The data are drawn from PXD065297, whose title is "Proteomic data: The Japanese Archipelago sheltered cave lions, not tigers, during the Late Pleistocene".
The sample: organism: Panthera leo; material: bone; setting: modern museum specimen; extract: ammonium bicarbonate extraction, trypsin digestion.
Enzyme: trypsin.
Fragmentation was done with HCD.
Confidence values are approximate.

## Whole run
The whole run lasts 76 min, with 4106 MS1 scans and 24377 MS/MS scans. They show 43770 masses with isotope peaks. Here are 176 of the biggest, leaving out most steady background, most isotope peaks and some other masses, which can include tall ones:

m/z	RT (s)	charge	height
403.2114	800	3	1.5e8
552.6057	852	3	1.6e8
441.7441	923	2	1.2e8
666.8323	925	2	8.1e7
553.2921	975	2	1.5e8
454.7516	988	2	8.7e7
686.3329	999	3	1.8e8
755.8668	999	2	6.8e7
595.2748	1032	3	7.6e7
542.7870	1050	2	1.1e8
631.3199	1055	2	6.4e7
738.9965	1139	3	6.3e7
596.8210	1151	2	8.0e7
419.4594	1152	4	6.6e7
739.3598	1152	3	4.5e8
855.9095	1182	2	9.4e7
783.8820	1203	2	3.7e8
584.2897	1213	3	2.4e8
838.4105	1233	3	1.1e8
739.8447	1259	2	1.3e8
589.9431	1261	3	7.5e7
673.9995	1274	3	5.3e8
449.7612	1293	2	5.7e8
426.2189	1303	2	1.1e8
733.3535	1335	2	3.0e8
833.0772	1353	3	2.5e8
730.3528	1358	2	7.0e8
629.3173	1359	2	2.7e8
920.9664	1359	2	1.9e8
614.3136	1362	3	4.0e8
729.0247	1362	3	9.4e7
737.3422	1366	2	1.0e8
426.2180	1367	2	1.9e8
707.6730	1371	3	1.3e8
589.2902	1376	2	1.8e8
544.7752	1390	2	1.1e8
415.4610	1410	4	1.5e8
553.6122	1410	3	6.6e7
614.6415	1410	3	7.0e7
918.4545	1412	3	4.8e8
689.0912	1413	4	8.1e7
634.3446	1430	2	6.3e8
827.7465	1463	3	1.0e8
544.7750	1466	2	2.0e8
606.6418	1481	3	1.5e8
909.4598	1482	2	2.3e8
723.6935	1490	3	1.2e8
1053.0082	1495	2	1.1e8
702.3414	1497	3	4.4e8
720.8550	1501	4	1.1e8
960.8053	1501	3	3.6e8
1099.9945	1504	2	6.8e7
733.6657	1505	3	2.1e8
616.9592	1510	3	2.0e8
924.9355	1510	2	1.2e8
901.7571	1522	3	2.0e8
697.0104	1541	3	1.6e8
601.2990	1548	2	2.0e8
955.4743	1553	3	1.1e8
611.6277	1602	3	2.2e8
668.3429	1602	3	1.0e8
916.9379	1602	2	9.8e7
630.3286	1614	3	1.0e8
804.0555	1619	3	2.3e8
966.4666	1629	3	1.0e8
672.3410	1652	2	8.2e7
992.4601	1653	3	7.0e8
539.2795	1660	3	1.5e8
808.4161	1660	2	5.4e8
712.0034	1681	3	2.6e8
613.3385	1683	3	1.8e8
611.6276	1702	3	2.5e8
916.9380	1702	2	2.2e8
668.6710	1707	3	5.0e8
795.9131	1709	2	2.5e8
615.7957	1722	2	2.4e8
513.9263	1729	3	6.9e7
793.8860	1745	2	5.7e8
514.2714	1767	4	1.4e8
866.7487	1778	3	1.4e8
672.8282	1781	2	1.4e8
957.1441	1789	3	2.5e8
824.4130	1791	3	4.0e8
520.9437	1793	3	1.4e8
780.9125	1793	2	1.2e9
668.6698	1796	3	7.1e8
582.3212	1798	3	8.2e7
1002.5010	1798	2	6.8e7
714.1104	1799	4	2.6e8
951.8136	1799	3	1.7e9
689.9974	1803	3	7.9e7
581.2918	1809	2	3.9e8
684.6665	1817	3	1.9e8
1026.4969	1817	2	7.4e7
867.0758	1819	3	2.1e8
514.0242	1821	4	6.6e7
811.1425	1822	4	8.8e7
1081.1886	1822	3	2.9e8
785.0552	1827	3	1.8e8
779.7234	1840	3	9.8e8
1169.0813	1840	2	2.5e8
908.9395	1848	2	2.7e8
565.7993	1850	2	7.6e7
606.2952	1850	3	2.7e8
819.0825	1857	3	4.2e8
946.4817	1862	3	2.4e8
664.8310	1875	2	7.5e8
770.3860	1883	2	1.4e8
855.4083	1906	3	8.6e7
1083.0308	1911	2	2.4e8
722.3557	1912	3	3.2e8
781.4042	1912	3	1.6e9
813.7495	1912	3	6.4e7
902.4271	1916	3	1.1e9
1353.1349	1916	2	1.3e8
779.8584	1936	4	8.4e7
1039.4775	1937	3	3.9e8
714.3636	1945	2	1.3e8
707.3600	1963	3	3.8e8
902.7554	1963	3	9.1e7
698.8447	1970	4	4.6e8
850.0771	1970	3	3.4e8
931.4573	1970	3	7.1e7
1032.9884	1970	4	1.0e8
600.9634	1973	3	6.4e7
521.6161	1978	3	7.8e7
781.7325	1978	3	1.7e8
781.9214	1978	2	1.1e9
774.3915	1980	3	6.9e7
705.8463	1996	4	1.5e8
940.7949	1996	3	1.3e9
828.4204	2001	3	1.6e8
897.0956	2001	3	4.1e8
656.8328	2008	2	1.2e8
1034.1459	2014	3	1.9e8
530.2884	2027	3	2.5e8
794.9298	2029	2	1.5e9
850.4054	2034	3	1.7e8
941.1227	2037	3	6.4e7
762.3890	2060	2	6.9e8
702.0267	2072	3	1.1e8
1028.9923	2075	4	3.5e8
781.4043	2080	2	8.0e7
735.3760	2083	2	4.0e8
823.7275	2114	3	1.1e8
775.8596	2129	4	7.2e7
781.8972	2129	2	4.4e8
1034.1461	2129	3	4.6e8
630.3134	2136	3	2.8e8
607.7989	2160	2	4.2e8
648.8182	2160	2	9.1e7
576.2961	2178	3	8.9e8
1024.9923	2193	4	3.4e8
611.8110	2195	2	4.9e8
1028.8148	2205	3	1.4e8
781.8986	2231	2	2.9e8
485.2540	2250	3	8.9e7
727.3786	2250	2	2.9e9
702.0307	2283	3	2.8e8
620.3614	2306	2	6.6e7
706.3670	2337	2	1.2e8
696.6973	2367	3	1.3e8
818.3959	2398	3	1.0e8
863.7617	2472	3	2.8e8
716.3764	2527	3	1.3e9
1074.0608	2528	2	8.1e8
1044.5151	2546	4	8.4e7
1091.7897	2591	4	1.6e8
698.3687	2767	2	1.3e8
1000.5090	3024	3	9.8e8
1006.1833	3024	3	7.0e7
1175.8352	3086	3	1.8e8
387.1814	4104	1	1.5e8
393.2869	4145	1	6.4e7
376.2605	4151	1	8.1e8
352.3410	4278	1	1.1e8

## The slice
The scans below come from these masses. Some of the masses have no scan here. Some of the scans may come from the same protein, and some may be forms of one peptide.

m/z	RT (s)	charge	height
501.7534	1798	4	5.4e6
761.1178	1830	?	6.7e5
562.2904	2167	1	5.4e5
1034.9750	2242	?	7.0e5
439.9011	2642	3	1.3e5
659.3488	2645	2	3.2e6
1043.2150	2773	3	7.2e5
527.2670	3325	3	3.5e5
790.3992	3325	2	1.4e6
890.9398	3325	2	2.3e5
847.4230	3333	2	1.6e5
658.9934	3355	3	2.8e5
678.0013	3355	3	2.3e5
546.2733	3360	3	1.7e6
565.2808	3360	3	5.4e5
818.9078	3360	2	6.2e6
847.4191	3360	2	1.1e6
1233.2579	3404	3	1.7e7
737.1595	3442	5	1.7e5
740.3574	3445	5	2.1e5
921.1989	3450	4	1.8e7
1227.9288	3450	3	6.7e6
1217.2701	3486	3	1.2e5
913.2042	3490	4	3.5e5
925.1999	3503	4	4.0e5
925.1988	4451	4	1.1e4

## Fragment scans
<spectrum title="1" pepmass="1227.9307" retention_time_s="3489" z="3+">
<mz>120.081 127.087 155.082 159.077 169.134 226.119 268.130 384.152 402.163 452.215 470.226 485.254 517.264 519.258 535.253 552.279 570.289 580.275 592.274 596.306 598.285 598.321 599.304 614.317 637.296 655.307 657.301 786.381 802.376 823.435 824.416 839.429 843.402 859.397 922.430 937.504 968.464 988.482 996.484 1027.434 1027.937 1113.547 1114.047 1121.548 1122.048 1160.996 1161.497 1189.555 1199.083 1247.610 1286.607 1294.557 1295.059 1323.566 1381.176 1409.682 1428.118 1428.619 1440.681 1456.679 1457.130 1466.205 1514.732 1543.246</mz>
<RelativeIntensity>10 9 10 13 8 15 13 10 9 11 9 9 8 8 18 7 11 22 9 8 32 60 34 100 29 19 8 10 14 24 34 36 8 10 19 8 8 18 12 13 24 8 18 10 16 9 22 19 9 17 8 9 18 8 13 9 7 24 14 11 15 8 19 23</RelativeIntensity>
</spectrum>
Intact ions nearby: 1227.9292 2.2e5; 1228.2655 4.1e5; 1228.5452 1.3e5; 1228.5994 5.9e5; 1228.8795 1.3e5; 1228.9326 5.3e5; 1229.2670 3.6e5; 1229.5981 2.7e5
Best match: TGDAGPVGPP[Oxidation]GPP[Oxidation]GPPGPPGPPSGGFDFSFLPQPP[Oxidation]QEK (tentative, 40%)
Fragment ions: {"517.264": "y4+", "614.317": "y5+", "839.429": "y7+", "1121.548": "y21++", "159.077": "b2+", "402.163": "b5+", "598.285": "b7+", "655.307": "b8+", "922.430": "b11+", "1189.555": "b14+", "1286.607": "b15+", "1440.681": "b17+", "596.306": "y5-H2O+", "384.152": "b5-H2O+", "580.275": "b7-H2O+", "637.296": "b8-H2O+", "570.289": "a7+", "226.119": "internal AGP", "268.130": "internal GPP[Oxidation]", "519.258": "internal PP[Oxidation]GPPG", "535.253": "internal PP[Oxidation]GPP[Oxidation]G", "120.081": "F immonium", "1122.048": "y21++ iso1"}

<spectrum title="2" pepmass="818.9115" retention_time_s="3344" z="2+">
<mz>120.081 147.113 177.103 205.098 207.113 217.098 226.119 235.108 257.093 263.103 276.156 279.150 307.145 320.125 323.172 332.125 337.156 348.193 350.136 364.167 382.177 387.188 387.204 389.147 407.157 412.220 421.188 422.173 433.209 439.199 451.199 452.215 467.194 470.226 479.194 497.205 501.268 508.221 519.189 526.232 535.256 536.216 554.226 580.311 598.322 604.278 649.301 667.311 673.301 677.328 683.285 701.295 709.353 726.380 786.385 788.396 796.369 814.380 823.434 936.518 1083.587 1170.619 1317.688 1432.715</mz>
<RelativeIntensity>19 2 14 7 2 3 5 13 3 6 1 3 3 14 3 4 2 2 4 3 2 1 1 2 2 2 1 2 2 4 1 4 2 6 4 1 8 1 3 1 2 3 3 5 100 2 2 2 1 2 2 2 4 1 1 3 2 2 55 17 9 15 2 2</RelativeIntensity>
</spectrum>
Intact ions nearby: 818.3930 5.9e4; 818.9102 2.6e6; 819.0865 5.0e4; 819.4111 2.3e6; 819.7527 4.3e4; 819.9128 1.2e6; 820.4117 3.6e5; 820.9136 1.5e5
Best match: GFDFSFLPQPPQEK (confident, 99%)
Fragment ions: {"147.113": "y1+", "276.156": "y2+", "501.268": "y4+", "598.322": "y5+", "726.380": "y6+", "823.434": "y7+", "412.220": "y7++", "936.518": "y8+", "1083.587": "y9+", "1170.619": "y10+", "1317.688": "y11+", "1432.715": "y12+", "205.098": "b2+", "320.125": "b3+", "467.194": "b4+", "554.226": "b5+", "701.295": "b6+", "814.380": "b7+", "387.188": "y3-NH3+", "580.311": "y5-H2O+", "709.353": "y6-NH3+", "536.216": "b5-H2O+", "683.285": "b6-H2O+", "796.369": "b7-H2O+", "177.103": "a2+", "439.199": "a4+", "526.232": "a5+", "673.301": "a6+", "786.385": "a7+", "207.113": "internal FS-CO", "217.098": "internal FS-H2O", "226.119": "internal PQ", "235.108": "internal FS", "263.103": "internal FD", "323.172": "internal PQP", "332.125": "internal DFS-H2O", "348.193": "internal SFL", "350.136": "internal DFS", "364.167": "internal FSF-H2O", "382.177": "internal FSF", "452.215": "internal PPQE", "497.205": "internal FDFS", "677.328": "internal PQPPQE", "120.081": "F immonium"}

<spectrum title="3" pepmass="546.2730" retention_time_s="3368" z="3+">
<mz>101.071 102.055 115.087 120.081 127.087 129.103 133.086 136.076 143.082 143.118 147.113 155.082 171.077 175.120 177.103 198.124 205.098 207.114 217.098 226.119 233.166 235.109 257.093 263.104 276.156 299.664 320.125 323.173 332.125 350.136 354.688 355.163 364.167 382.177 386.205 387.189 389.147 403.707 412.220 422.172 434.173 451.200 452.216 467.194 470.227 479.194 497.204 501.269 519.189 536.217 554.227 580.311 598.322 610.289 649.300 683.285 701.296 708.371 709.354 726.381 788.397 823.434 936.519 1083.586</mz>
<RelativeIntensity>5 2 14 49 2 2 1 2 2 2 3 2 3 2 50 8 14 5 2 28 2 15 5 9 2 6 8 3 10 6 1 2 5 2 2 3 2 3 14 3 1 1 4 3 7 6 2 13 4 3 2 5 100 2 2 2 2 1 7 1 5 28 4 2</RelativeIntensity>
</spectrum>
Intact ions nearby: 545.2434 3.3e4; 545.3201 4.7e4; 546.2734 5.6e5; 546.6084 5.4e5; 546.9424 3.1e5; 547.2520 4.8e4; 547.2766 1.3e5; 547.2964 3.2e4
Same neutral mass as scan 2, in a different charge state and at about the same time. The peaks in common include scan 2's y2+, y4+, y5+, y6+, y7+, y7++, y8+ and y9+.
Best match: GFDFSFLPQPPQEK (confident, 99%)
Fragment ions: {"147.113": "y1+", "276.156": "y2+", "501.269": "y4+", "598.322": "y5+", "299.664": "y5++", "726.381": "y6+", "823.434": "y7+", "412.220": "y7++", "936.519": "y8+", "1083.586": "y9+", "205.098": "b2+", "320.125": "b3+", "467.194": "b4+", "554.227": "b5+", "701.296": "b6+", "129.103": "y1-H2O+", "386.205": "y3-H2O+", "387.189": "y3-NH3+", "580.311": "y5-H2O+", "708.371": "y6-H2O+", "709.354": "y6-NH3+", "354.688": "y6-H2O++", "403.707": "y7-NH3++", "536.217": "b5-H2O+", "683.285": "b6-H2O+", "177.103": "a2+", "198.124": "internal PQ-CO", "207.114": "internal FS-CO", "217.098": "internal FS-H2O", "226.119": "internal PQ", "235.109": "internal FS", "263.104": "internal FD", "323.173": "internal PQP", "332.125": "internal DFS-H2O", "350.136": "internal DFS", "355.163": "internal PQE", "364.167": "internal FSF-H2O", "382.177": "internal FSF", "452.216": "internal PPQE", "497.204": "internal FDFS", "101.071": "Q immonium", "102.055": "E immonium", "120.081": "F immonium"}

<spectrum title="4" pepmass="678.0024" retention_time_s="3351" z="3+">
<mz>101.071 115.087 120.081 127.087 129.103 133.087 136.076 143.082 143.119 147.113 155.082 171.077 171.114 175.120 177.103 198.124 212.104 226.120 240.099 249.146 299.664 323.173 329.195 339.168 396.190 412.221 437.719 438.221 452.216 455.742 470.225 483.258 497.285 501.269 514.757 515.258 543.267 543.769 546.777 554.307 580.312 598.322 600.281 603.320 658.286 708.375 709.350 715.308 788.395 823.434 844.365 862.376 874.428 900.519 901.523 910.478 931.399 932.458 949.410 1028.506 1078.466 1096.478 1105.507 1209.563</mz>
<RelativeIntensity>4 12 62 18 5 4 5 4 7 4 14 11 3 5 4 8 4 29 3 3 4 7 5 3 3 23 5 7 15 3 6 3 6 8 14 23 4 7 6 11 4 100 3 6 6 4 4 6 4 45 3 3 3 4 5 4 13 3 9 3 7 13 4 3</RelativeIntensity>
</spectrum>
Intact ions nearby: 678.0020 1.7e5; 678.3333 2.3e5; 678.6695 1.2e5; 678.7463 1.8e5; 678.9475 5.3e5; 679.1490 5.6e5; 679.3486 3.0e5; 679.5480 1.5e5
Relative to scan 2, the neutral mass is about 395.18 Da heavier. Recurring here: scan 2's y1+, y4+, y5+, y7+ and y7++. Moved by the same mass: scan 2's b2+ to 600.281 (b7+ here), b3+ to 715.308 (b8+ here), b4+ to 862.376 (b9+ here), b5+ to 949.410 (b10+ here), b6+ to 1096.478 (b11+ here).
Best match: GPPSGGFDFSFLPQPPQEK (confident, 99%)
Fragment ions: {"147.113": "y1+", "501.269": "y4+", "598.322": "y5+", "299.664": "y5++", "823.434": "y7+", "412.221": "y7++", "155.082": "b2+", "339.168": "b4+", "396.190": "b5+", "600.281": "b7+", "715.308": "b8+", "862.376": "b9+", "949.410": "b10+", "1096.478": "b11+", "1209.563": "b12+", "129.103": "y1-H2O+", "483.258": "y4-H2O+", "580.312": "y5-H2O+", "708.375": "y6-H2O+", "709.350": "y6-NH3+", "844.365": "b9-H2O+", "931.399": "b10-H2O+", "1078.466": "b11-H2O+", "127.087": "a2+", "198.124": "internal PQ-CO", "226.120": "internal PQ", "323.173": "internal PQP", "452.216": "internal PPQE", "101.071": "Q immonium", "120.081": "F immonium"}

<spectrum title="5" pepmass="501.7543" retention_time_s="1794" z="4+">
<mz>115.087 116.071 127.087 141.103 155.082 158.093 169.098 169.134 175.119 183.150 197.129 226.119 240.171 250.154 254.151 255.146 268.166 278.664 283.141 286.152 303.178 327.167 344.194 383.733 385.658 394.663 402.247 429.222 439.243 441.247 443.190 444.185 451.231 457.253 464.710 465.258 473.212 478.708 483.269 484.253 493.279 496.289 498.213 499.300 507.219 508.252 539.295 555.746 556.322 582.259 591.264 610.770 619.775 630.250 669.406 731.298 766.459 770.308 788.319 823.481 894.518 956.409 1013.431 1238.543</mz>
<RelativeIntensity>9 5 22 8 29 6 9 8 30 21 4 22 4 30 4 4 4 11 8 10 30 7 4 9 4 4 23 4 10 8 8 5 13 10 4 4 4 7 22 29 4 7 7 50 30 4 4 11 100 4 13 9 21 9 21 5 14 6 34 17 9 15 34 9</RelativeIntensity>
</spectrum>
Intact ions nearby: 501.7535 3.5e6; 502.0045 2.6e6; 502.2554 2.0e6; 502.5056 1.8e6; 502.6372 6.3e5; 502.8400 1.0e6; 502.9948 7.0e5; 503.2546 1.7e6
Best match: not identified

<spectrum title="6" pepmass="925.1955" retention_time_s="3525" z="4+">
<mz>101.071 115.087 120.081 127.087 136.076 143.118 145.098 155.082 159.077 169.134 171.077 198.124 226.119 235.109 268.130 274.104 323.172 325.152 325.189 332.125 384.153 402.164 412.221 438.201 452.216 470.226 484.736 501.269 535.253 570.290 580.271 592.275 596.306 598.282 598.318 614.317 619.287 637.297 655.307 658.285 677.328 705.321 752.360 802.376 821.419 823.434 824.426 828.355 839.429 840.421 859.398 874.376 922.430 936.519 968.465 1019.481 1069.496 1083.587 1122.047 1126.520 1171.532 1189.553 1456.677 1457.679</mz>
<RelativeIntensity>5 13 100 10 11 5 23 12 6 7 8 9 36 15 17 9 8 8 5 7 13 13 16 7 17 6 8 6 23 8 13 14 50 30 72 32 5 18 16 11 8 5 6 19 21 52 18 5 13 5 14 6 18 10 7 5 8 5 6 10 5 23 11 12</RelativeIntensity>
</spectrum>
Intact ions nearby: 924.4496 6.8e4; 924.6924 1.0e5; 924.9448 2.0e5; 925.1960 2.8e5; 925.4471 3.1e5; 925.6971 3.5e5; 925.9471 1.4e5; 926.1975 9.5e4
Best match: TGDAGPVGPP[Oxidation]GPP[Oxidation]GPP[Oxidation]GPP[Oxidation]GPPSGGFDFSFLPQPPQEK (doubtful, 35%)
Fragment ions: {"501.269": "y4+", "598.318": "y5+", "823.434": "y7+", "412.221": "y7++", "936.519": "y8+", "1083.587": "y9+", "159.077": "b2+", "274.104": "b3+", "402.164": "b5+", "598.282": "b7+", "655.307": "b8+", "752.360": "b9+", "922.430": "b11+", "1019.481": "b12+", "1189.553": "b14+", "1456.677": "b17+", "384.153": "b5-H2O+", "580.271": "b7-H2O+", "637.297": "b8-H2O+", "1171.532": "b14-H2O+", "570.290": "a7+", "127.087": "internal GP-CO", "155.082": "internal GP", "171.077": "internal P[Oxidation]G", "198.124": "internal PQ-CO", "226.119": "internal PQ", "235.109": "internal FS", "268.130": "internal GPP[Oxidation]", "323.172": "internal PQP", "325.152": "internal GPP[Oxidation]G", "325.189": "internal AGPV", "438.201": "internal P[Oxidation]GPP[Oxidation]G", "452.216": "internal PPQE", "535.253": "internal PP[Oxidation]GPP[Oxidation]G", "677.328": "internal PQPPQE", "101.071": "Q immonium", "120.081": "F immonium", "1457.679": "b17+ iso1"}

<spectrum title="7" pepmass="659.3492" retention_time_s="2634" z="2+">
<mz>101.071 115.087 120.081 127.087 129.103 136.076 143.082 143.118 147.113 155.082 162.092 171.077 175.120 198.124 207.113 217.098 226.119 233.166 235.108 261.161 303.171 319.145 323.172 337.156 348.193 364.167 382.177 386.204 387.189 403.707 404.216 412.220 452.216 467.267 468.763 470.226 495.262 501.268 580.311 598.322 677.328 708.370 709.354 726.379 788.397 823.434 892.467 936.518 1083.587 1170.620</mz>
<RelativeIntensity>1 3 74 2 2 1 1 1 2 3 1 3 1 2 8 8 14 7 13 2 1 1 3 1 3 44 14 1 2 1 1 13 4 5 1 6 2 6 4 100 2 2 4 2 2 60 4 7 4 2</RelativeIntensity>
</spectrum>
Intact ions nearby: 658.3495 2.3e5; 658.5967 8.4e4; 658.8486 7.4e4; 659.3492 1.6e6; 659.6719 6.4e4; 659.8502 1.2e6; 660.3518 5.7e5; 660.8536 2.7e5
Compared with scan 3, this peptide measures about 319.11 Da lighter. Shared peaks include that scan's y1+, y4+, y5+, y6+, y7+, y7++, y8+ and y9+. Shifted by that mass: that scan's b5+ to 235.108 (b2+ here), b6+ to 382.177 (b3+ here).
Best match: FSFLPQPPQEK (confident, 99%)
Fragment ions: {"147.113": "y1+", "404.216": "y3+", "501.268": "y4+", "598.322": "y5+", "726.379": "y6+", "823.434": "y7+", "412.220": "y7++", "936.518": "y8+", "468.763": "y8++", "1083.587": "y9+", "1170.620": "y10+", "235.108": "b2+", "382.177": "b3+", "495.262": "b4+", "129.103": "y1-H2O+", "386.204": "y3-H2O+", "387.189": "y3-NH3+", "580.311": "y5-H2O+", "708.370": "y6-H2O+", "709.354": "y6-NH3+", "403.707": "y7-NH3++", "217.098": "b2-H2O+", "364.167": "b3-H2O+", "207.113": "a2+", "467.267": "a4+", "198.124": "internal PQ-CO", "226.119": "internal PQ", "233.166": "internal FL-CO", "261.161": "internal FL", "323.172": "internal PQP", "348.193": "internal SFL", "452.216": "internal PPQE", "677.328": "internal PQPPQE", "101.071": "Q immonium", "120.081": "F immonium"}

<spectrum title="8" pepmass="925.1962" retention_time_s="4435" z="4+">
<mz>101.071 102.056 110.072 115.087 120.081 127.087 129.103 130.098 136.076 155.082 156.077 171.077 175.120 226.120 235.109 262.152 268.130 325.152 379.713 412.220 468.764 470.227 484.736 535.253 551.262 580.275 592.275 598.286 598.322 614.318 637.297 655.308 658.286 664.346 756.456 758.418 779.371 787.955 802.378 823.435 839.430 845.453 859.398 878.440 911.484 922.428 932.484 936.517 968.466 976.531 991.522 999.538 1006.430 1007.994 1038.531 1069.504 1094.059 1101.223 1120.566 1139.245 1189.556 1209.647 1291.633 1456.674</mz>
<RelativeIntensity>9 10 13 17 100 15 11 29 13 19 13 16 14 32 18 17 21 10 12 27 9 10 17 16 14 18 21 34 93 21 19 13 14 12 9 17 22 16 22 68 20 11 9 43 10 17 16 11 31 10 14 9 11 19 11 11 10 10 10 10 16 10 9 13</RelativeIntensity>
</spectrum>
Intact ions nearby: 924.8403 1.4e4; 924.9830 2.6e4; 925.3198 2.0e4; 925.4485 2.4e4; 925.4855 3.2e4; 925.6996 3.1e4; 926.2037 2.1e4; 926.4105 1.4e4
Best match: TGDAGPVGPP[Oxidation]GP[Oxidation]PGP[Oxidation]PGPP[Oxidation]GPPSGGFDFSFLPQPPQEK (doubtful, 10%); or TGDAGPVGP[Oxidation]PGPP[Oxidation]GP[Oxidation]PGPP[Oxidation]GPPSGGFDFSFLPQPPQEK (doubtful, 10%); or TGDAGPVGP[Oxidation]PGP[Oxidation]PGPP[Oxidation]GPP[Oxidation]GPPSGGFDFSFLPQPPQEK (doubtful, 10%)
Fragment ions (first sequence): {"598.322": "y5+", "823.435": "y7+", "412.220": "y7++", "936.517": "y8+", "468.764": "y8++", "598.286": "b7+", "655.308": "b8+", "922.428": "b11+", "1189.556": "b14+", "1456.674": "b17+", "129.103": "y1-H2O+", "1007.994": "y19-NH3++", "580.275": "b7-H2O+", "637.297": "b8-H2O+", "226.120": "internal AGP", "268.130": "internal GPP[Oxidation]", "325.152": "internal GPP[Oxidation]G", "535.253": "internal PP[Oxidation]GP[Oxidation]PG", "101.071": "Q immonium", "102.056": "E immonium", "120.081": "F immonium"}

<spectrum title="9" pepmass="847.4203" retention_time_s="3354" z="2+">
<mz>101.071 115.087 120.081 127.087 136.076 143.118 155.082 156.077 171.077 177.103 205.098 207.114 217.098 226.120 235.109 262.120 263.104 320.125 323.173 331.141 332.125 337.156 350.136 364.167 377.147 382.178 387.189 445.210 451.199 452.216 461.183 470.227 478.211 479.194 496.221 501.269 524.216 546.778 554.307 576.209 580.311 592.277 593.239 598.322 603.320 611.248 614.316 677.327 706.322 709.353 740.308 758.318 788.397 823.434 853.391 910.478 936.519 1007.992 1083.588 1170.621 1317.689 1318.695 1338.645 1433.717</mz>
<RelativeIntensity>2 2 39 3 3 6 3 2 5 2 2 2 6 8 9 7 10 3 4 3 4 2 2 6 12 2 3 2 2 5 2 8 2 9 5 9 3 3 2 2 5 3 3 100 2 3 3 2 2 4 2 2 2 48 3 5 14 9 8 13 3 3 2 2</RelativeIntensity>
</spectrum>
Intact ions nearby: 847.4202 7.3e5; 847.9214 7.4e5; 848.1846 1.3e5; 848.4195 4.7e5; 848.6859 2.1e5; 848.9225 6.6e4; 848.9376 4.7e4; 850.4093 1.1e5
Against scan 2, this peptide measures about 57.02 Da heavier. The two peak together, so the shorter may have broken off the longer in the ion source. Shared peaks include that scan's y4+, y5+, y7+, y8+, y9+, y10+ and y11+. Moved by the same mass: that scan's b2+ to 262.120 (b3+ here), b3+ to 377.147 (b4+ here), b4+ to 524.216 (b5+ here), b5+ to 611.248 (b6+ here), b6+ to 758.318 (b7+ here).
Best match: GGFDFSFLPQPPQEK (confident, 99%)
Fragment ions: {"501.269": "y4+", "598.322": "y5+", "823.434": "y7+", "936.519": "y8+", "1083.588": "y9+", "1170.621": "y10+", "1317.689": "y11+", "262.120": "b3+", "377.147": "b4+", "524.216": "b5+", "611.248": "b6+", "758.318": "b7+", "387.189": "y3-NH3+", "580.311": "y5-H2O+", "709.353": "y6-NH3+", "593.239": "b6-H2O+", "740.308": "b7-H2O+", "853.391": "b8-H2O+", "496.221": "a5+", "177.103": "internal GF-CO", "205.098": "internal GF", "207.114": "internal FS-CO", "217.098": "internal FS-H2O", "226.120": "internal PQ", "235.109": "internal FS", "263.104": "internal FD", "320.125": "internal GFD", "323.173": "internal PQP", "332.125": "internal DFS-H2O", "350.136": "internal DFS", "364.167": "internal FSF-H2O", "382.178": "internal FSF", "452.216": "internal PPQE", "677.327": "internal PQPPQE", "101.071": "Q immonium", "120.081": "F immonium", "1318.695": "y11+ iso1"}

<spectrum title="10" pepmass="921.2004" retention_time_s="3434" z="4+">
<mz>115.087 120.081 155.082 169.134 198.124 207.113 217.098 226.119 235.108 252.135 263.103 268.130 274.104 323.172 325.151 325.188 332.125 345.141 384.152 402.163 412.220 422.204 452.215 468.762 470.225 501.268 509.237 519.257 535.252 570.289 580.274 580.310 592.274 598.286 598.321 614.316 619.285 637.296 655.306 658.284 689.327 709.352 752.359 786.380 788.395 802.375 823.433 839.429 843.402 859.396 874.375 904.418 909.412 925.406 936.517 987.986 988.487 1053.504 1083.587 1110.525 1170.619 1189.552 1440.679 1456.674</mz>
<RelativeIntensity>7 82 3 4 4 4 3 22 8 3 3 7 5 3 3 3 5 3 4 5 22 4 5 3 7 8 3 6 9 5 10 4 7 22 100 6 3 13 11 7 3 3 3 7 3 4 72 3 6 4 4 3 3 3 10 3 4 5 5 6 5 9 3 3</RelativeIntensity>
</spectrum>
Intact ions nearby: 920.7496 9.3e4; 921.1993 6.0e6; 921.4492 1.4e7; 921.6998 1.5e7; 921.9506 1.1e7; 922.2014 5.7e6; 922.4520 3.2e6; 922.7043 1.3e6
Best match: TGDAGPVGPP[Oxidation]GPP[Oxidation]GPPGPP[Oxidation]GPPSGGFDFSFLPQPPQEK (doubtful, 20%); or TGDAGPVGPP[Oxidation]GPP[Oxidation]GPP[Oxidation]GPPGPPSGGFDFSFLPQPPQEK (doubtful, 20%)
Fragment ions (first sequence): {"501.268": "y4+", "598.321": "y5+", "823.433": "y7+", "412.220": "y7++", "936.517": "y8+", "468.762": "y8++", "1083.587": "y9+", "1170.619": "y10+", "987.986": "y18++", "274.104": "b3+", "345.141": "b4+", "402.163": "b5+", "598.286": "b7+", "655.306": "b8+", "752.359": "b9+", "1189.552": "b14+", "1440.679": "b17+", "580.310": "y5-H2O+", "709.352": "y6-NH3+", "384.152": "b5-H2O+", "580.274": "b7-H2O+", "637.296": "b8-H2O+", "904.418": "b11-H2O+", "570.289": "a7+", "155.082": "internal GP", "198.124": "internal PQ-CO", "207.113": "internal FS-CO", "217.098": "internal FS-H2O", "226.119": "internal PQ", "235.108": "internal FS", "252.135": "internal GPP", "263.103": "internal FD", "268.130": "internal GPP[Oxidation]", "323.172": "internal PQP", "325.151": "internal GPP[Oxidation]G", "325.188": "internal AGPV", "422.204": "internal P[Oxidation]GPPG", "452.215": "internal PPQE", "509.237": "internal P[Oxidation]GPPSG", "519.257": "internal PP[Oxidation]GPPG", "535.252": "internal PP[Oxidation]GPP[Oxidation]G", "120.081": "F immonium", "988.487": "y18++ iso1"}

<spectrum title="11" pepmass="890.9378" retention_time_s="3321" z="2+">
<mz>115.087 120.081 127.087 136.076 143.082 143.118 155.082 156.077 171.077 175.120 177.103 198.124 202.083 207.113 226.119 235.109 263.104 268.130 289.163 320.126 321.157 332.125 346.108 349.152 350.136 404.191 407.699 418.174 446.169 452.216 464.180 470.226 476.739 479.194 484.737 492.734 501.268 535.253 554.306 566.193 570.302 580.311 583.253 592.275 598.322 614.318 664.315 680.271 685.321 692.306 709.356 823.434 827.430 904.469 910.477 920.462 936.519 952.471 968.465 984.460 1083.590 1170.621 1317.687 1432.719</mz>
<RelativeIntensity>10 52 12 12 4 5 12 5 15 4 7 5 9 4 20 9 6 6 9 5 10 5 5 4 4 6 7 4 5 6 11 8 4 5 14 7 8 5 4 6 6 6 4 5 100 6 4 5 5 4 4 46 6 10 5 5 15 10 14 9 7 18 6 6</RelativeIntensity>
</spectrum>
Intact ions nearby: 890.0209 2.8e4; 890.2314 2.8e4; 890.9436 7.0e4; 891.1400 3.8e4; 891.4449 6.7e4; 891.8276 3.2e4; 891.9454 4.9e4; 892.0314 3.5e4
Against scan 9, the neutral mass is about 87.04 Da heavier. Shared peaks include that scan's y4+, y5+, y7+, y8+, y9+, y10+ and y11+. Shifted by that mass: scan 9's b3+ to 349.152 (b4+ here), b4+ to 464.180 (b5+ here).
Best match: SGGFDFSFLPQPPQEK (confident, 99%)
Fragment ions: {"501.268": "y4+", "598.322": "y5+", "823.434": "y7+", "936.519": "y8+", "1083.590": "y9+", "1170.621": "y10+", "1317.687": "y11+", "1432.719": "y12+", "202.083": "b3+", "349.152": "b4+", "464.180": "b5+", "580.311": "y5-H2O+", "709.356": "y6-NH3+", "446.169": "b5-H2O+", "680.271": "b7-H2O+", "321.157": "a4+", "198.124": "internal PQ-CO", "207.113": "internal FS-CO", "226.119": "internal PQ", "235.109": "internal FS", "263.104": "internal FD", "320.126": "internal GFD", "332.125": "internal DFS-H2O", "350.136": "internal DFS", "452.216": "internal PPQE", "120.081": "F immonium"}

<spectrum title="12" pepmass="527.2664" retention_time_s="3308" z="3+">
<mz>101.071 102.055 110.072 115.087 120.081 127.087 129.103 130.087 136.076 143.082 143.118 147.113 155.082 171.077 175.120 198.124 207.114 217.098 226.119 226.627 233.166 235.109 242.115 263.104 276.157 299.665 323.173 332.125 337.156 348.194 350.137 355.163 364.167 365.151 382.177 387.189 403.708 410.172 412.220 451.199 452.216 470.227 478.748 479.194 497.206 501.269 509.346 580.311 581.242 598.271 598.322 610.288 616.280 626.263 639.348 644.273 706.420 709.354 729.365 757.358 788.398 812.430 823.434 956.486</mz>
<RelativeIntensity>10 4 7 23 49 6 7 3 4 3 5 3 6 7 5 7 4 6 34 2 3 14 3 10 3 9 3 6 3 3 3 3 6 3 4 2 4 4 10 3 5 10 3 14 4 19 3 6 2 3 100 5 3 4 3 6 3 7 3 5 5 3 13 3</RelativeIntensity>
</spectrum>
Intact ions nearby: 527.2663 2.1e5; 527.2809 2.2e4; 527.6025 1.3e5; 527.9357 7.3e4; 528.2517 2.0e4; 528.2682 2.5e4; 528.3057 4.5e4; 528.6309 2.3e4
Relative to scan 3, the neutral mass is about 57.02 Da lighter. Shared peaks include scan 3's y1+, y2+, y4+, y5+, y5++, y7+ and y7++. Moved by the same mass: that scan's b3+ to 263.104 (b2+ here), b4+ to 410.172 (b3+ here), b5+ to 497.206 (b4+ here), b6+ to 644.273 (b5+ here).
Best match: FDFSFLPQPPQEK (confident, 99%)
Fragment ions: {"147.113": "y1+", "276.157": "y2+", "501.269": "y4+", "598.322": "y5+", "299.665": "y5++", "823.434": "y7+", "412.220": "y7++", "263.104": "b2+", "410.172": "b3+", "497.206": "b4+", "644.273": "b5+", "757.358": "b6+", "129.103": "y1-H2O+", "130.087": "y1-NH3+", "387.189": "y3-NH3+", "580.311": "y5-H2O+", "709.354": "y6-NH3+", "403.708": "y7-NH3++", "479.194": "b4-H2O+", "626.263": "b5-H2O+", "235.109": "a2+", "382.177": "a3+", "616.280": "a5+", "729.365": "a6+", "198.124": "internal PQ-CO", "226.119": "internal PQ", "323.173": "internal PQP", "332.125": "internal DFS-H2O", "348.194": "internal SFL", "350.137": "internal DFS", "355.163": "internal PQE", "452.216": "internal PPQE", "101.071": "Q immonium", "102.055": "E immonium", "120.081": "F immonium"}

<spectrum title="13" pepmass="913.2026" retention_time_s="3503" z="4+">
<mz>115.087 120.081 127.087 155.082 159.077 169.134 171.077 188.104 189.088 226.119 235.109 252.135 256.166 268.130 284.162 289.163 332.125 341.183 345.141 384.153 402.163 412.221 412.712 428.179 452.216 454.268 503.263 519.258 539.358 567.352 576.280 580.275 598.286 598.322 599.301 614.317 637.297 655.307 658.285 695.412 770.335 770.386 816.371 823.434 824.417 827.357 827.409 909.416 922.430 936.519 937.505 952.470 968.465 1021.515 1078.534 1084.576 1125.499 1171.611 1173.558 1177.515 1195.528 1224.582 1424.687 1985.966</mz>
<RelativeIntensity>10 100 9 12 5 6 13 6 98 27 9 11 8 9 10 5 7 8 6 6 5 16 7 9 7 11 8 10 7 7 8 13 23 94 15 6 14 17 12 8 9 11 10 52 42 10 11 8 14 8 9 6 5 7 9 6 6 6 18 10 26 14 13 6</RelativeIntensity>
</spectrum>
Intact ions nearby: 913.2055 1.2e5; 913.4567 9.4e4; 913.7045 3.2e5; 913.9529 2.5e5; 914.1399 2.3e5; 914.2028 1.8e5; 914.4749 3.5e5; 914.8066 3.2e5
Best match: TGDAGPVGPP[Oxidation]GPPGPPGPPGPPSGGFDFSFLPQPPQEK (doubtful, 35%)
Fragment ions: {"598.322": "y5+", "823.434": "y7+", "412.221": "y7++", "936.519": "y8+", "159.077": "b2+", "345.141": "b4+", "402.163": "b5+", "598.286": "b7+", "655.307": "b8+", "922.430": "b11+", "1173.558": "b14+", "1424.687": "b17+", "384.153": "b5-H2O+", "580.275": "b7-H2O+", "637.297": "b8-H2O+", "127.087": "internal GP-CO", "155.082": "internal GP", "171.077": "internal P[Oxidation]G", "226.119": "internal PQ", "235.109": "internal FS", "252.135": "internal GPP", "268.130": "internal GPP[Oxidation]", "452.216": "internal PPQE", "503.263": "internal PPGPPG", "519.258": "internal PP[Oxidation]GPPG", "120.081": "F immonium"}

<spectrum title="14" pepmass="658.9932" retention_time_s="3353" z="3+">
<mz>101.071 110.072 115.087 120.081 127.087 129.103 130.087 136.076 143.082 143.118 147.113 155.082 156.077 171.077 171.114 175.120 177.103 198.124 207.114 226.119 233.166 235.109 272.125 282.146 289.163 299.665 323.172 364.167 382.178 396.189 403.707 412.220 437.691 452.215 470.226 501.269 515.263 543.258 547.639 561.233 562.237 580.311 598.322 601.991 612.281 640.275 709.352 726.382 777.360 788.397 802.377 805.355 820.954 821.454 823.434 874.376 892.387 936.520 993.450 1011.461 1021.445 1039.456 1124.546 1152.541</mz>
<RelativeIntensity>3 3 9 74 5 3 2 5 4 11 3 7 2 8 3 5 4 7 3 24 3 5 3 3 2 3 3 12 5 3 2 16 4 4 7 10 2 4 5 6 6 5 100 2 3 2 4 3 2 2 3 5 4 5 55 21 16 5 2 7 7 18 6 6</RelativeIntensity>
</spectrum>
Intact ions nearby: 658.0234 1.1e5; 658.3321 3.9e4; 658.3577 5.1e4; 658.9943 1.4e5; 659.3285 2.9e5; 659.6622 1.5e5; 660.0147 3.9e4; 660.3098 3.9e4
Relative to scan 4, this peptide measures about 57.03 Da lighter. The two peak together, so the shorter may have broken off the longer in the ion source. Shared peaks include that scan's y1+, y4+, y5+, y5++, y7+ and y7++. Moved by the same mass: that scan's b4+ to 282.146 (b3+ here), b7+ to 543.258 (b6+ here), b9+ to 805.355 (b8+ here), b10+ to 892.387 (b9+ here), b11+ to 1039.456 (b10+ here).
Best match: PPSGGFDFSFLPQPPQEK (confident, 99%)
Fragment ions: {"147.113": "y1+", "501.269": "y4+", "598.322": "y5+", "299.665": "y5++", "726.382": "y6+", "823.434": "y7+", "412.220": "y7++", "936.520": "y8+", "282.146": "b3+", "396.189": "b5+", "543.258": "b6+", "805.355": "b8+", "892.387": "b9+", "1039.456": "b10+", "1152.541": "b11+", "129.103": "y1-H2O+", "130.087": "y1-NH3+", "580.311": "y5-H2O+", "709.352": "y6-NH3+", "403.707": "y7-NH3++", "177.103": "b2-H2O+", "640.275": "b7-H2O+", "874.376": "b9-H2O+", "1021.445": "b10-H2O+", "515.263": "a6+", "777.360": "a8+", "1011.461": "a10+", "1124.546": "a11+", "198.124": "internal PQ-CO", "207.114": "internal FS-CO", "226.119": "internal PQ", "235.109": "internal FS", "323.172": "internal PQP", "364.167": "internal FSF-H2O", "382.178": "internal FSF", "452.215": "internal PPQE", "561.233": "internal PSGGFD", "101.071": "Q immonium", "120.081": "F immonium"}

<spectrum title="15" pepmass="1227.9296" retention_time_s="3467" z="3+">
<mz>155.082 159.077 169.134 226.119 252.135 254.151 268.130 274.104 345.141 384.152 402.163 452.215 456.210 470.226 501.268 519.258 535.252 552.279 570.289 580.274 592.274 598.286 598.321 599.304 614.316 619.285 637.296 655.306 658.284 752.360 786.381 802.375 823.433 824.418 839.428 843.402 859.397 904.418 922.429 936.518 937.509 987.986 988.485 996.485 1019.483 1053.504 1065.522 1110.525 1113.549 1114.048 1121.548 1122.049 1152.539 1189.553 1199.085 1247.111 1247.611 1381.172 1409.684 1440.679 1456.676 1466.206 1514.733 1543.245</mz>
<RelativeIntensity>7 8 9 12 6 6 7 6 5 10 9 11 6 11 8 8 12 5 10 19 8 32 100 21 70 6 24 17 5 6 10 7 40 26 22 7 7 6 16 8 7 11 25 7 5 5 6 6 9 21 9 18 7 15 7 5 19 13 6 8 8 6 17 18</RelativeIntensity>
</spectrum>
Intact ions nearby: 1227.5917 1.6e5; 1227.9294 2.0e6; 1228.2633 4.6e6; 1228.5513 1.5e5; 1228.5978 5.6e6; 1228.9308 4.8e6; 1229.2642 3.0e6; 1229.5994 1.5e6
Best match: TGDAGPVGPP[Oxidation]GPP[Oxidation]GPPGPP[Oxidation]GPPSGGFDFSFLPQPPQEK (doubtful, 20%); or TGDAGPVGPP[Oxidation]GPP[Oxidation]GPP[Oxidation]GPPGPPSGGFDFSFLPQPPQEK (doubtful, 15%)
Fragment ions (first sequence): {"501.268": "y4+", "598.321": "y5+", "823.433": "y7+", "936.518": "y8+", "987.986": "y18++", "1121.548": "y21++", "1247.111": "y24++", "159.077": "b2+", "274.104": "b3+", "345.141": "b4+", "402.163": "b5+", "598.286": "b7+", "655.306": "b8+", "752.360": "b9+", "922.429": "b11+", "1019.483": "b12+", "1189.553": "b14+", "1440.679": "b17+", "384.152": "b5-H2O+", "580.274": "b7-H2O+", "637.296": "b8-H2O+", "904.418": "b11-H2O+", "570.289": "a7+", "155.082": "internal GP", "226.119": "internal PQ", "252.135": "internal GPP", "254.151": "internal GPV", "268.130": "internal GPP[Oxidation]", "452.215": "internal PPQE", "519.258": "internal PP[Oxidation]GPPG", "535.252": "internal PP[Oxidation]GPP[Oxidation]G", "988.485": "y18++ iso1", "1122.049": "y21++ iso1"}

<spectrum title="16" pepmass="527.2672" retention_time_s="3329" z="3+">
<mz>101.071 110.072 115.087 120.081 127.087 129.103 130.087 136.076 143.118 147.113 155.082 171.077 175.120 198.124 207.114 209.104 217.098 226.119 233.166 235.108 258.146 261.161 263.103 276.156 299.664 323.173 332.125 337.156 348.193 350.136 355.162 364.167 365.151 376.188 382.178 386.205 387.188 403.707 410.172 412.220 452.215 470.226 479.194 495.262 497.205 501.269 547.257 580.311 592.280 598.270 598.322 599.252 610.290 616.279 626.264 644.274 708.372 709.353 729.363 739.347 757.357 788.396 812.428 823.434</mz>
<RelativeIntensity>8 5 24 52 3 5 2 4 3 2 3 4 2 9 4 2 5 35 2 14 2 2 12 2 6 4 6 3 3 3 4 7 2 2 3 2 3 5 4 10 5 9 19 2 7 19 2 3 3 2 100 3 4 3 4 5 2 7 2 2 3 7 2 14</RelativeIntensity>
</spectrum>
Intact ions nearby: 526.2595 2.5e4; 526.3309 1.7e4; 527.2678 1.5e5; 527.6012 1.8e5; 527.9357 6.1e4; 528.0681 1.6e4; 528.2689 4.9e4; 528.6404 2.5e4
The same precursor as scan 12 and at about the same time. Recurring here: that scan's b6+, y1+, y2+, y4+, y5+, y5++, y7+ and y7++.
Best match: FDFSFLPQPPQEK (confident, 99%)
Fragment ions: {"147.113": "y1+", "276.156": "y2+", "501.269": "y4+", "598.322": "y5+", "299.664": "y5++", "823.434": "y7+", "412.220": "y7++", "263.103": "b2+", "410.172": "b3+", "497.205": "b4+", "644.274": "b5+", "757.357": "b6+", "129.103": "y1-H2O+", "130.087": "y1-NH3+", "258.146": "y2-H2O+", "386.205": "y3-H2O+", "387.188": "y3-NH3+", "580.311": "y5-H2O+", "708.372": "y6-H2O+", "709.353": "y6-NH3+", "403.707": "y7-NH3++", "479.194": "b4-H2O+", "626.264": "b5-H2O+", "739.347": "b6-H2O+", "235.108": "a2+", "382.178": "a3+", "616.279": "a5+", "729.363": "a6+", "198.124": "internal PQ-CO", "226.119": "internal PQ", "233.166": "internal FL-CO", "261.161": "internal FL", "323.173": "internal PQP", "332.125": "internal DFS-H2O", "348.193": "internal SFL", "350.136": "internal DFS", "355.162": "internal PQE", "452.215": "internal PPQE", "495.262": "internal FSFL", "101.071": "Q immonium", "120.081": "F immonium"}

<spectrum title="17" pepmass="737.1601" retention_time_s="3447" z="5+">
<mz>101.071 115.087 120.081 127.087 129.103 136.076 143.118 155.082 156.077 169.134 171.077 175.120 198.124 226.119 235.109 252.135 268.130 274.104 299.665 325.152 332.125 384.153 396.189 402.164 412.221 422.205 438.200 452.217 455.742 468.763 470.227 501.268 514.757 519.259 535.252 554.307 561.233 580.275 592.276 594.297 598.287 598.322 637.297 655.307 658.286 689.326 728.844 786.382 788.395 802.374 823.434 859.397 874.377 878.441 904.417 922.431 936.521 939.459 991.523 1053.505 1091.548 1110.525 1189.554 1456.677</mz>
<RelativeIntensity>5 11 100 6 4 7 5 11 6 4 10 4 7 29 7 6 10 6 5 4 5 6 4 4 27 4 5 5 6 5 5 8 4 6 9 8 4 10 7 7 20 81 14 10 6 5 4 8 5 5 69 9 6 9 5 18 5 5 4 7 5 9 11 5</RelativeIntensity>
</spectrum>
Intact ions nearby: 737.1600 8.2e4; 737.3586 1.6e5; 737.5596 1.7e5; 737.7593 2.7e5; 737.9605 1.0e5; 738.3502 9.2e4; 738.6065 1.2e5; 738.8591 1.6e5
Best match: TGDAGPVGPP[Oxidation]GPP[Oxidation]GP[Oxidation]PGPPGPPSGGFDFSFLPQPPQEK (doubtful, 15%); or TGDAGPVGPP[Oxidation]GP[Oxidation]PGPP[Oxidation]GPPGPPSGGFDFSFLPQPPQEK (doubtful, 15%)
Fragment ions (first sequence): {"501.268": "y4+", "598.322": "y5+", "299.665": "y5++", "823.434": "y7+", "412.221": "y7++", "936.521": "y8+", "468.763": "y8++", "939.459": "y17++", "274.104": "b3+", "402.164": "b5+", "598.287": "b7+", "655.307": "b8+", "922.431": "b11+", "1189.554": "b14+", "1456.677": "b17+", "129.103": "y1-H2O+", "384.153": "b5-H2O+", "580.275": "b7-H2O+", "637.297": "b8-H2O+", "904.417": "b11-H2O+", "127.087": "internal GP-CO", "155.082": "internal GP", "171.077": "internal P[Oxidation]G", "198.124": "internal PQ-CO", "226.119": "internal PQ", "235.109": "internal FS", "252.135": "internal PGP", "268.130": "internal GPP[Oxidation]", "325.152": "internal GPP[Oxidation]G", "396.189": "internal PPSGG", "438.200": "internal P[Oxidation]GPP[Oxidation]G", "452.217": "internal PPQE", "519.259": "internal P[Oxidation]PGPPG", "535.252": "internal PP[Oxidation]GPP[Oxidation]G", "561.233": "internal PSGGFD", "101.071": "Q immonium", "120.081": "F immonium"}

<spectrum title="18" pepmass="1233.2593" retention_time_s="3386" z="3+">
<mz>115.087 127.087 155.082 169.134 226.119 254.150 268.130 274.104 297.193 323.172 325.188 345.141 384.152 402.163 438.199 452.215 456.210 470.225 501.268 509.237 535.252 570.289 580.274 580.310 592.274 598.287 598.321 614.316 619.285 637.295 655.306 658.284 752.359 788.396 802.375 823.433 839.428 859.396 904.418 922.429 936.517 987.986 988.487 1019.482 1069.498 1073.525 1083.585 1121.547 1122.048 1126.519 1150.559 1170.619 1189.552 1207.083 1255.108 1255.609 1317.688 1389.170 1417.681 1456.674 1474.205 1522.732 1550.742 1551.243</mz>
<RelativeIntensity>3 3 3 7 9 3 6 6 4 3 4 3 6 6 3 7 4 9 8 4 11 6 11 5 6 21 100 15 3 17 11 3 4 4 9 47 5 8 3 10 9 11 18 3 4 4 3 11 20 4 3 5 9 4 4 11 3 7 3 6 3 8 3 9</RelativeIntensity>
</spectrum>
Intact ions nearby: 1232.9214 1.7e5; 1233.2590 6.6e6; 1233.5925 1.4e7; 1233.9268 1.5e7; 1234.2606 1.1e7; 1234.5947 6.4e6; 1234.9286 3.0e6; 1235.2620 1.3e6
Best match: TGDAGPVGPP[Oxidation]GPP[Oxidation]GPP[Oxidation]GPP[Oxidation]GPPSGGFDFSFLPQPPQEK (doubtful, 35%)
Fragment ions: {"501.268": "y4+", "598.321": "y5+", "823.433": "y7+", "936.517": "y8+", "1083.585": "y9+", "1170.619": "y10+", "1317.688": "y11+", "987.986": "y18++", "1121.547": "y21++", "1255.108": "y24++", "1550.742": "y31++", "274.104": "b3+", "345.141": "b4+", "402.163": "b5+", "598.287": "b7+", "655.306": "b8+", "752.359": "b9+", "922.429": "b11+", "1019.482": "b12+", "1189.552": "b14+", "1456.674": "b17+", "580.310": "y5-H2O+", "384.152": "b5-H2O+", "580.274": "b7-H2O+", "637.295": "b8-H2O+", "904.418": "b11-H2O+", "570.289": "a7+", "127.087": "internal GP-CO", "155.082": "internal GP", "226.119": "internal PQ", "254.150": "internal GPV", "268.130": "internal GPP[Oxidation]", "323.172": "internal PQP", "325.188": "internal AGPV", "438.199": "internal P[Oxidation]GPP[Oxidation]G", "452.215": "internal PPQE", "509.237": "internal P[Oxidation]GPPSG", "535.252": "internal PP[Oxidation]GPP[Oxidation]G", "988.487": "y18++ iso1", "1122.048": "y21++ iso1", "1255.609": "y24++ iso1", "1551.243": "y31++ iso1"}

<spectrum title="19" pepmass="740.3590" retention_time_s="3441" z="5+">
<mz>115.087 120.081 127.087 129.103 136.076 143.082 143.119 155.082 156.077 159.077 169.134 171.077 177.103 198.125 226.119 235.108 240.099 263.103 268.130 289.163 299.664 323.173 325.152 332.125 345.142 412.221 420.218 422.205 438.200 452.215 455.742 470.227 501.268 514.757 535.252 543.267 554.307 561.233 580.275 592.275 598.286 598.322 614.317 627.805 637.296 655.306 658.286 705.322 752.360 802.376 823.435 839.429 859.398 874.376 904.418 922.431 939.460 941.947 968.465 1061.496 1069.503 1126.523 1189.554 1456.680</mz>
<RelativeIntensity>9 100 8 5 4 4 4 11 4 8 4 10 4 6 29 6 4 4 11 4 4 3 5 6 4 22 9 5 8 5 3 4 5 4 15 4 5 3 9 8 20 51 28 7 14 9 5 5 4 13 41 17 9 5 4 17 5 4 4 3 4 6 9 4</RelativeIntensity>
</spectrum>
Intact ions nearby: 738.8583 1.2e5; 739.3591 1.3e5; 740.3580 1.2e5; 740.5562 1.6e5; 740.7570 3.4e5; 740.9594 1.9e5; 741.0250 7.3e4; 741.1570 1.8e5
Best match: TGDAGPVGPP[Oxidation]GPP[Oxidation]GPP[Oxidation]GP[Oxidation]PGPPSGGFDFSFLPQPPQEK (doubtful, 20%); or TGDAGPVGPP[Oxidation]GP[Oxidation]PGPP[Oxidation]GPP[Oxidation]GPPSGGFDFSFLPQPPQEK (doubtful, 20%)
Fragment ions (first sequence): {"501.268": "y4+", "598.322": "y5+", "299.664": "y5++", "823.435": "y7+", "412.221": "y7++", "939.460": "y17++", "159.077": "b2+", "345.142": "b4+", "598.286": "b7+", "655.306": "b8+", "752.360": "b9+", "922.431": "b11+", "1189.554": "b14+", "1456.680": "b17+", "129.103": "y1-H2O+", "580.275": "b7-H2O+", "637.296": "b8-H2O+", "904.418": "b11-H2O+", "127.087": "internal GP-CO", "143.082": "internal P[Oxidation]G-CO", "155.082": "internal GP", "171.077": "internal P[Oxidation]G", "198.125": "internal PQ-CO", "226.119": "internal PQ", "235.108": "internal FS", "263.103": "internal FD", "268.130": "internal GPP[Oxidation]", "323.173": "internal PQP", "325.152": "internal GPP[Oxidation]G", "438.200": "internal P[Oxidation]GPP[Oxidation]G", "452.215": "internal PPQE", "535.252": "internal PP[Oxidation]GPP[Oxidation]G", "561.233": "internal PSGGFD", "120.081": "F immonium"}

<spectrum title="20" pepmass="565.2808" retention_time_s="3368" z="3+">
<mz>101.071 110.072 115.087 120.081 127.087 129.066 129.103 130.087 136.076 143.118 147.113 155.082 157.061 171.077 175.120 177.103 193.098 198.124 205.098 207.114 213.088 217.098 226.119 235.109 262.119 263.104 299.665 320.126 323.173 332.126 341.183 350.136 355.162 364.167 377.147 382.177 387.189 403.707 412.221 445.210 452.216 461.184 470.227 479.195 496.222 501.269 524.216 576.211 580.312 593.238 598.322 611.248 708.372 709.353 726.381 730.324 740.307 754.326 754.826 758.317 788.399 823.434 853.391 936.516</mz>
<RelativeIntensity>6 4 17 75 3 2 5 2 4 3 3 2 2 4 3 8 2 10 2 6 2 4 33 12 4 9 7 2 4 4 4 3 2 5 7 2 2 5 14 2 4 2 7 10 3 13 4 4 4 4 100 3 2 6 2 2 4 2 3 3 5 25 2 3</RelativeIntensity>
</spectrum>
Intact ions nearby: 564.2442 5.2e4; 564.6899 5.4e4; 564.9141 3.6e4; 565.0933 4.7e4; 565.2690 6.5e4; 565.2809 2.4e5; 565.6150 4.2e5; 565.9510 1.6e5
The same neutral mass as scan 9, in a different charge state and at about the same time. The peaks in common include that scan's b4+, b5+, b6+, b7+, y4+, y5+, y7+ and y8+.
Best match: GGFDFSFLPQPPQEK (confident, 99%)
Fragment ions: {"147.113": "y1+", "501.269": "y4+", "598.322": "y5+", "299.665": "y5++", "726.381": "y6+", "823.434": "y7+", "412.221": "y7++", "936.516": "y8+", "262.119": "b3+", "377.147": "b4+", "524.216": "b5+", "611.248": "b6+", "758.317": "b7+", "129.103": "y1-H2O+", "130.087": "y1-NH3+", "387.189": "y3-NH3+", "580.312": "y5-H2O+", "708.372": "y6-H2O+", "709.353": "y6-NH3+", "403.707": "y7-NH3++", "593.238": "b6-H2O+", "740.307": "b7-H2O+", "853.391": "b8-H2O+", "496.222": "a5+", "730.324": "a7+", "177.103": "internal GF-CO", "198.124": "internal PQ-CO", "205.098": "internal GF", "207.114": "internal FS-CO", "217.098": "internal FS-H2O", "226.119": "internal PQ", "235.109": "internal FS", "263.104": "internal FD", "320.126": "internal GFD", "323.173": "internal PQP", "332.126": "internal DFS-H2O", "350.136": "internal DFS", "355.162": "internal PQE", "364.167": "internal FSF-H2O", "382.177": "internal FSF", "452.216": "internal PPQE", "101.071": "Q immonium", "120.081": "F immonium"}

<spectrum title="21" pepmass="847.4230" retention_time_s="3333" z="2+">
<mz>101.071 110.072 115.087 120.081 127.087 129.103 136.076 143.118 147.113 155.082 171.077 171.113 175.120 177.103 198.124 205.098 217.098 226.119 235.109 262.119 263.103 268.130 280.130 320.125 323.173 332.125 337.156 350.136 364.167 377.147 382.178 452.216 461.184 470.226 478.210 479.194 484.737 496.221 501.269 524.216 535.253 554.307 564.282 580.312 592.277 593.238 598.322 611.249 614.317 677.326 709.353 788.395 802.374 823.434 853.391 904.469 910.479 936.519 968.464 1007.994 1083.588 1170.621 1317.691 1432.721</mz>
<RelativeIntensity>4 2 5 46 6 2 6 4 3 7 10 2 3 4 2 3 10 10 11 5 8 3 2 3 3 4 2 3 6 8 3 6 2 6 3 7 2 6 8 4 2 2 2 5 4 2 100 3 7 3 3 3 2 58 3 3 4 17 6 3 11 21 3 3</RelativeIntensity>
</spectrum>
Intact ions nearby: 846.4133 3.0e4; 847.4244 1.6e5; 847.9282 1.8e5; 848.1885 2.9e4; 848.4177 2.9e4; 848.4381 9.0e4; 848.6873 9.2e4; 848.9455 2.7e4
Same precursor as scan 9 and at about the same time. The peaks in common include that scan's b6+, y4+, y5+, y7+, y8+, y9+, y10+ and y11+.
Best match: GGFDFSFLPQPPQEK (confident, 99%)
Fragment ions: {"147.113": "y1+", "501.269": "y4+", "598.322": "y5+", "823.434": "y7+", "936.519": "y8+", "1083.588": "y9+", "1170.621": "y10+", "1317.691": "y11+", "1432.721": "y12+", "262.119": "b3+", "377.147": "b4+", "524.216": "b5+", "611.249": "b6+", "968.464": "b9+", "129.103": "y1-H2O+", "580.312": "y5-H2O+", "709.353": "y6-NH3+", "593.238": "b6-H2O+", "853.391": "b8-H2O+", "496.221": "a5+", "177.103": "internal GF-CO", "198.124": "internal PQ-CO", "205.098": "internal GF", "217.098": "internal FS-H2O", "226.119": "internal PQ", "235.109": "internal FS", "263.103": "internal FD", "320.125": "internal GFD", "323.173": "internal PQP", "332.125": "internal DFS-H2O", "350.136": "internal DFS", "364.167": "internal FSF-H2O", "382.178": "internal FSF", "452.216": "internal PPQE", "677.326": "internal PQPPQE", "101.071": "Q immonium", "120.081": "F immonium"}

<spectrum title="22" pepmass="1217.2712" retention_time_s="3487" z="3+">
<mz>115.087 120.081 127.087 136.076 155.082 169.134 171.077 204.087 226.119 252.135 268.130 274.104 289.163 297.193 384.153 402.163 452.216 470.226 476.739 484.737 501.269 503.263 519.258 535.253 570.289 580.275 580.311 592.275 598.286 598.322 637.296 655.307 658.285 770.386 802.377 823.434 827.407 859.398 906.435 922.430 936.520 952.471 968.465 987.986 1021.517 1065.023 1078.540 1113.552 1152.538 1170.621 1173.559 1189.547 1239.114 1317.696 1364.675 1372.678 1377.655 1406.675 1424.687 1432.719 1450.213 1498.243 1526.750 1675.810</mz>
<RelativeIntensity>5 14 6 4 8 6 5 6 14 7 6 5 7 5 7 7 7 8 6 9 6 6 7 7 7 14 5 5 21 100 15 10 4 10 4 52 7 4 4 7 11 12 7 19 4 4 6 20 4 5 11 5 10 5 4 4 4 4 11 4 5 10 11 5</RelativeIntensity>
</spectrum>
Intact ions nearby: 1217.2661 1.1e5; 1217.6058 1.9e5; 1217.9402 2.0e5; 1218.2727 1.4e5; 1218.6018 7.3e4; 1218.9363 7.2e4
Best match: TGDAGPVGPPGPP[Oxidation]GPPGPPGPPSGGFDFSFLPQPPQEK (doubtful, 20%); or TGDAGPVGPP[Oxidation]GPPGPPGPPGPPSGGFDFSFLPQPPQEK (doubtful, 15%)
Fragment ions (first sequence): {"501.269": "y4+", "598.322": "y5+", "823.434": "y7+", "936.520": "y8+", "1170.621": "y10+", "1317.696": "y11+", "1432.719": "y12+", "987.986": "y18++", "1065.023": "y20++", "1113.552": "y21++", "1239.114": "y24++", "1372.678": "y27++", "1498.243": "y30++", "1526.750": "y31++", "274.104": "b3+", "402.163": "b5+", "598.286": "b7+", "655.307": "b8+", "906.435": "b11+", "1173.559": "b14+", "1424.687": "b17+", "1675.810": "b20+", "580.311": "y5-H2O+", "384.153": "b5-H2O+", "580.275": "b7-H2O+", "637.296": "b8-H2O+", "1406.675": "b17-H2O+", "570.289": "a7+", "127.087": "internal GP-CO", "155.082": "internal GP", "171.077": "internal P[Oxidation]G", "226.119": "internal PQ", "252.135": "internal GPP", "268.130": "internal GPP[Oxidation]", "452.216": "internal PPQE", "503.263": "internal PPGPPG", "519.258": "internal PPGPP[Oxidation]G", "120.081": "F immonium"}

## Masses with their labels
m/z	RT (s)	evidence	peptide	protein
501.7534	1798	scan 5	unknown	-
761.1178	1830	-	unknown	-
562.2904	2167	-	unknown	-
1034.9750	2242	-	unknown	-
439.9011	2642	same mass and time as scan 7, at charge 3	FSFLPQPPQEK	COL1A1
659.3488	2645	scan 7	FSFLPQPPQEK	COL1A1
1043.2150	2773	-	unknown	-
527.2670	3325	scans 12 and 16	FDFSFLPQPPQEK	COL1A1
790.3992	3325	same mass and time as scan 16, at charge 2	FDFSFLPQPPQEK	COL1A1
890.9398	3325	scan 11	SGGFDFSFLPQPPQEK	COL1A1
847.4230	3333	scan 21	GGFDFSFLPQPPQEK	COL1A1
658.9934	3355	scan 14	PPSGGFDFSFLPQPPQEK	COL1A1
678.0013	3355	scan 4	GPPSGGFDFSFLPQPPQEK	COL1A1
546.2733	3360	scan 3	GFDFSFLPQPPQEK	COL1A1
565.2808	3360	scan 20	GGFDFSFLPQPPQEK	COL1A1
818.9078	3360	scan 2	GFDFSFLPQPPQEK	COL1A1
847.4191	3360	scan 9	GGFDFSFLPQPPQEK	COL1A1
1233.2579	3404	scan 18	TGDAGPVGPP[Oxidation]GPP[Oxidation]GPP[Oxidation]GPP[Oxidation]GPPSGGFDFSFLPQPPQEK (only a guess)	COL1A1, if the peptide is right
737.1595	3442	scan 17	TGDAGPVGPP[Oxidation]GPP[Oxidation]GP[Oxidation]PGPPGPPSGGFDFSFLPQPPQEK (only a guess)	COL1A1, if the peptide is right
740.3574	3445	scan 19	TGDAGPVGPP[Oxidation]GPP[Oxidation]GPP[Oxidation]GP[Oxidation]PGPPSGGFDFSFLPQPPQEK (only a guess)	COL1A1, if the peptide is right
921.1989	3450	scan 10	TGDAGPVGPP[Oxidation]GPP[Oxidation]GPPGPP[Oxidation]GPPSGGFDFSFLPQPPQEK (only a guess)	COL1A1, if the peptide is right
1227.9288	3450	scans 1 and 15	TGDAGPVGPP[Oxidation]GPP[Oxidation]GPPGPPGPPSGGFDFSFLPQPP[Oxidation]QEK (only a guess)	COL1A1, if the peptide is right
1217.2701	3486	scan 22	TGDAGPVGPPGPP[Oxidation]GPPGPPGPPSGGFDFSFLPQPPQEK (only a guess)	COL1A1, if the peptide is right
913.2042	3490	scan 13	TGDAGPVGPP[Oxidation]GPPGPPGPPGPPSGGFDFSFLPQPPQEK (only a guess)	COL1A1, if the peptide is right
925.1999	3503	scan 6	TGDAGPVGPP[Oxidation]GPP[Oxidation]GPP[Oxidation]GPP[Oxidation]GPPSGGFDFSFLPQPPQEK (only a guess)	COL1A1, if the peptide is right
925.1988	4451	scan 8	TGDAGPVGPP[Oxidation]GP[Oxidation]PGP[Oxidation]PGPP[Oxidation]GPPSGGFDFSFLPQPPQEK (only a guess)	COL1A1, if the peptide is right

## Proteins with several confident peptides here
- Scans 2, 3, 4, 7, 9, 11, 12, 14, 16, 20 and 21: 7 peptides of Collagen type I alpha 1 chain (COL1A1, A0A8C8Y4U8, Panthera leo). These scans cover residues 1187-1205 of its 1461 residues. Scans 1, 6, 8, 10, 13, 15, 17, 18, 19 and 22 may belong here too.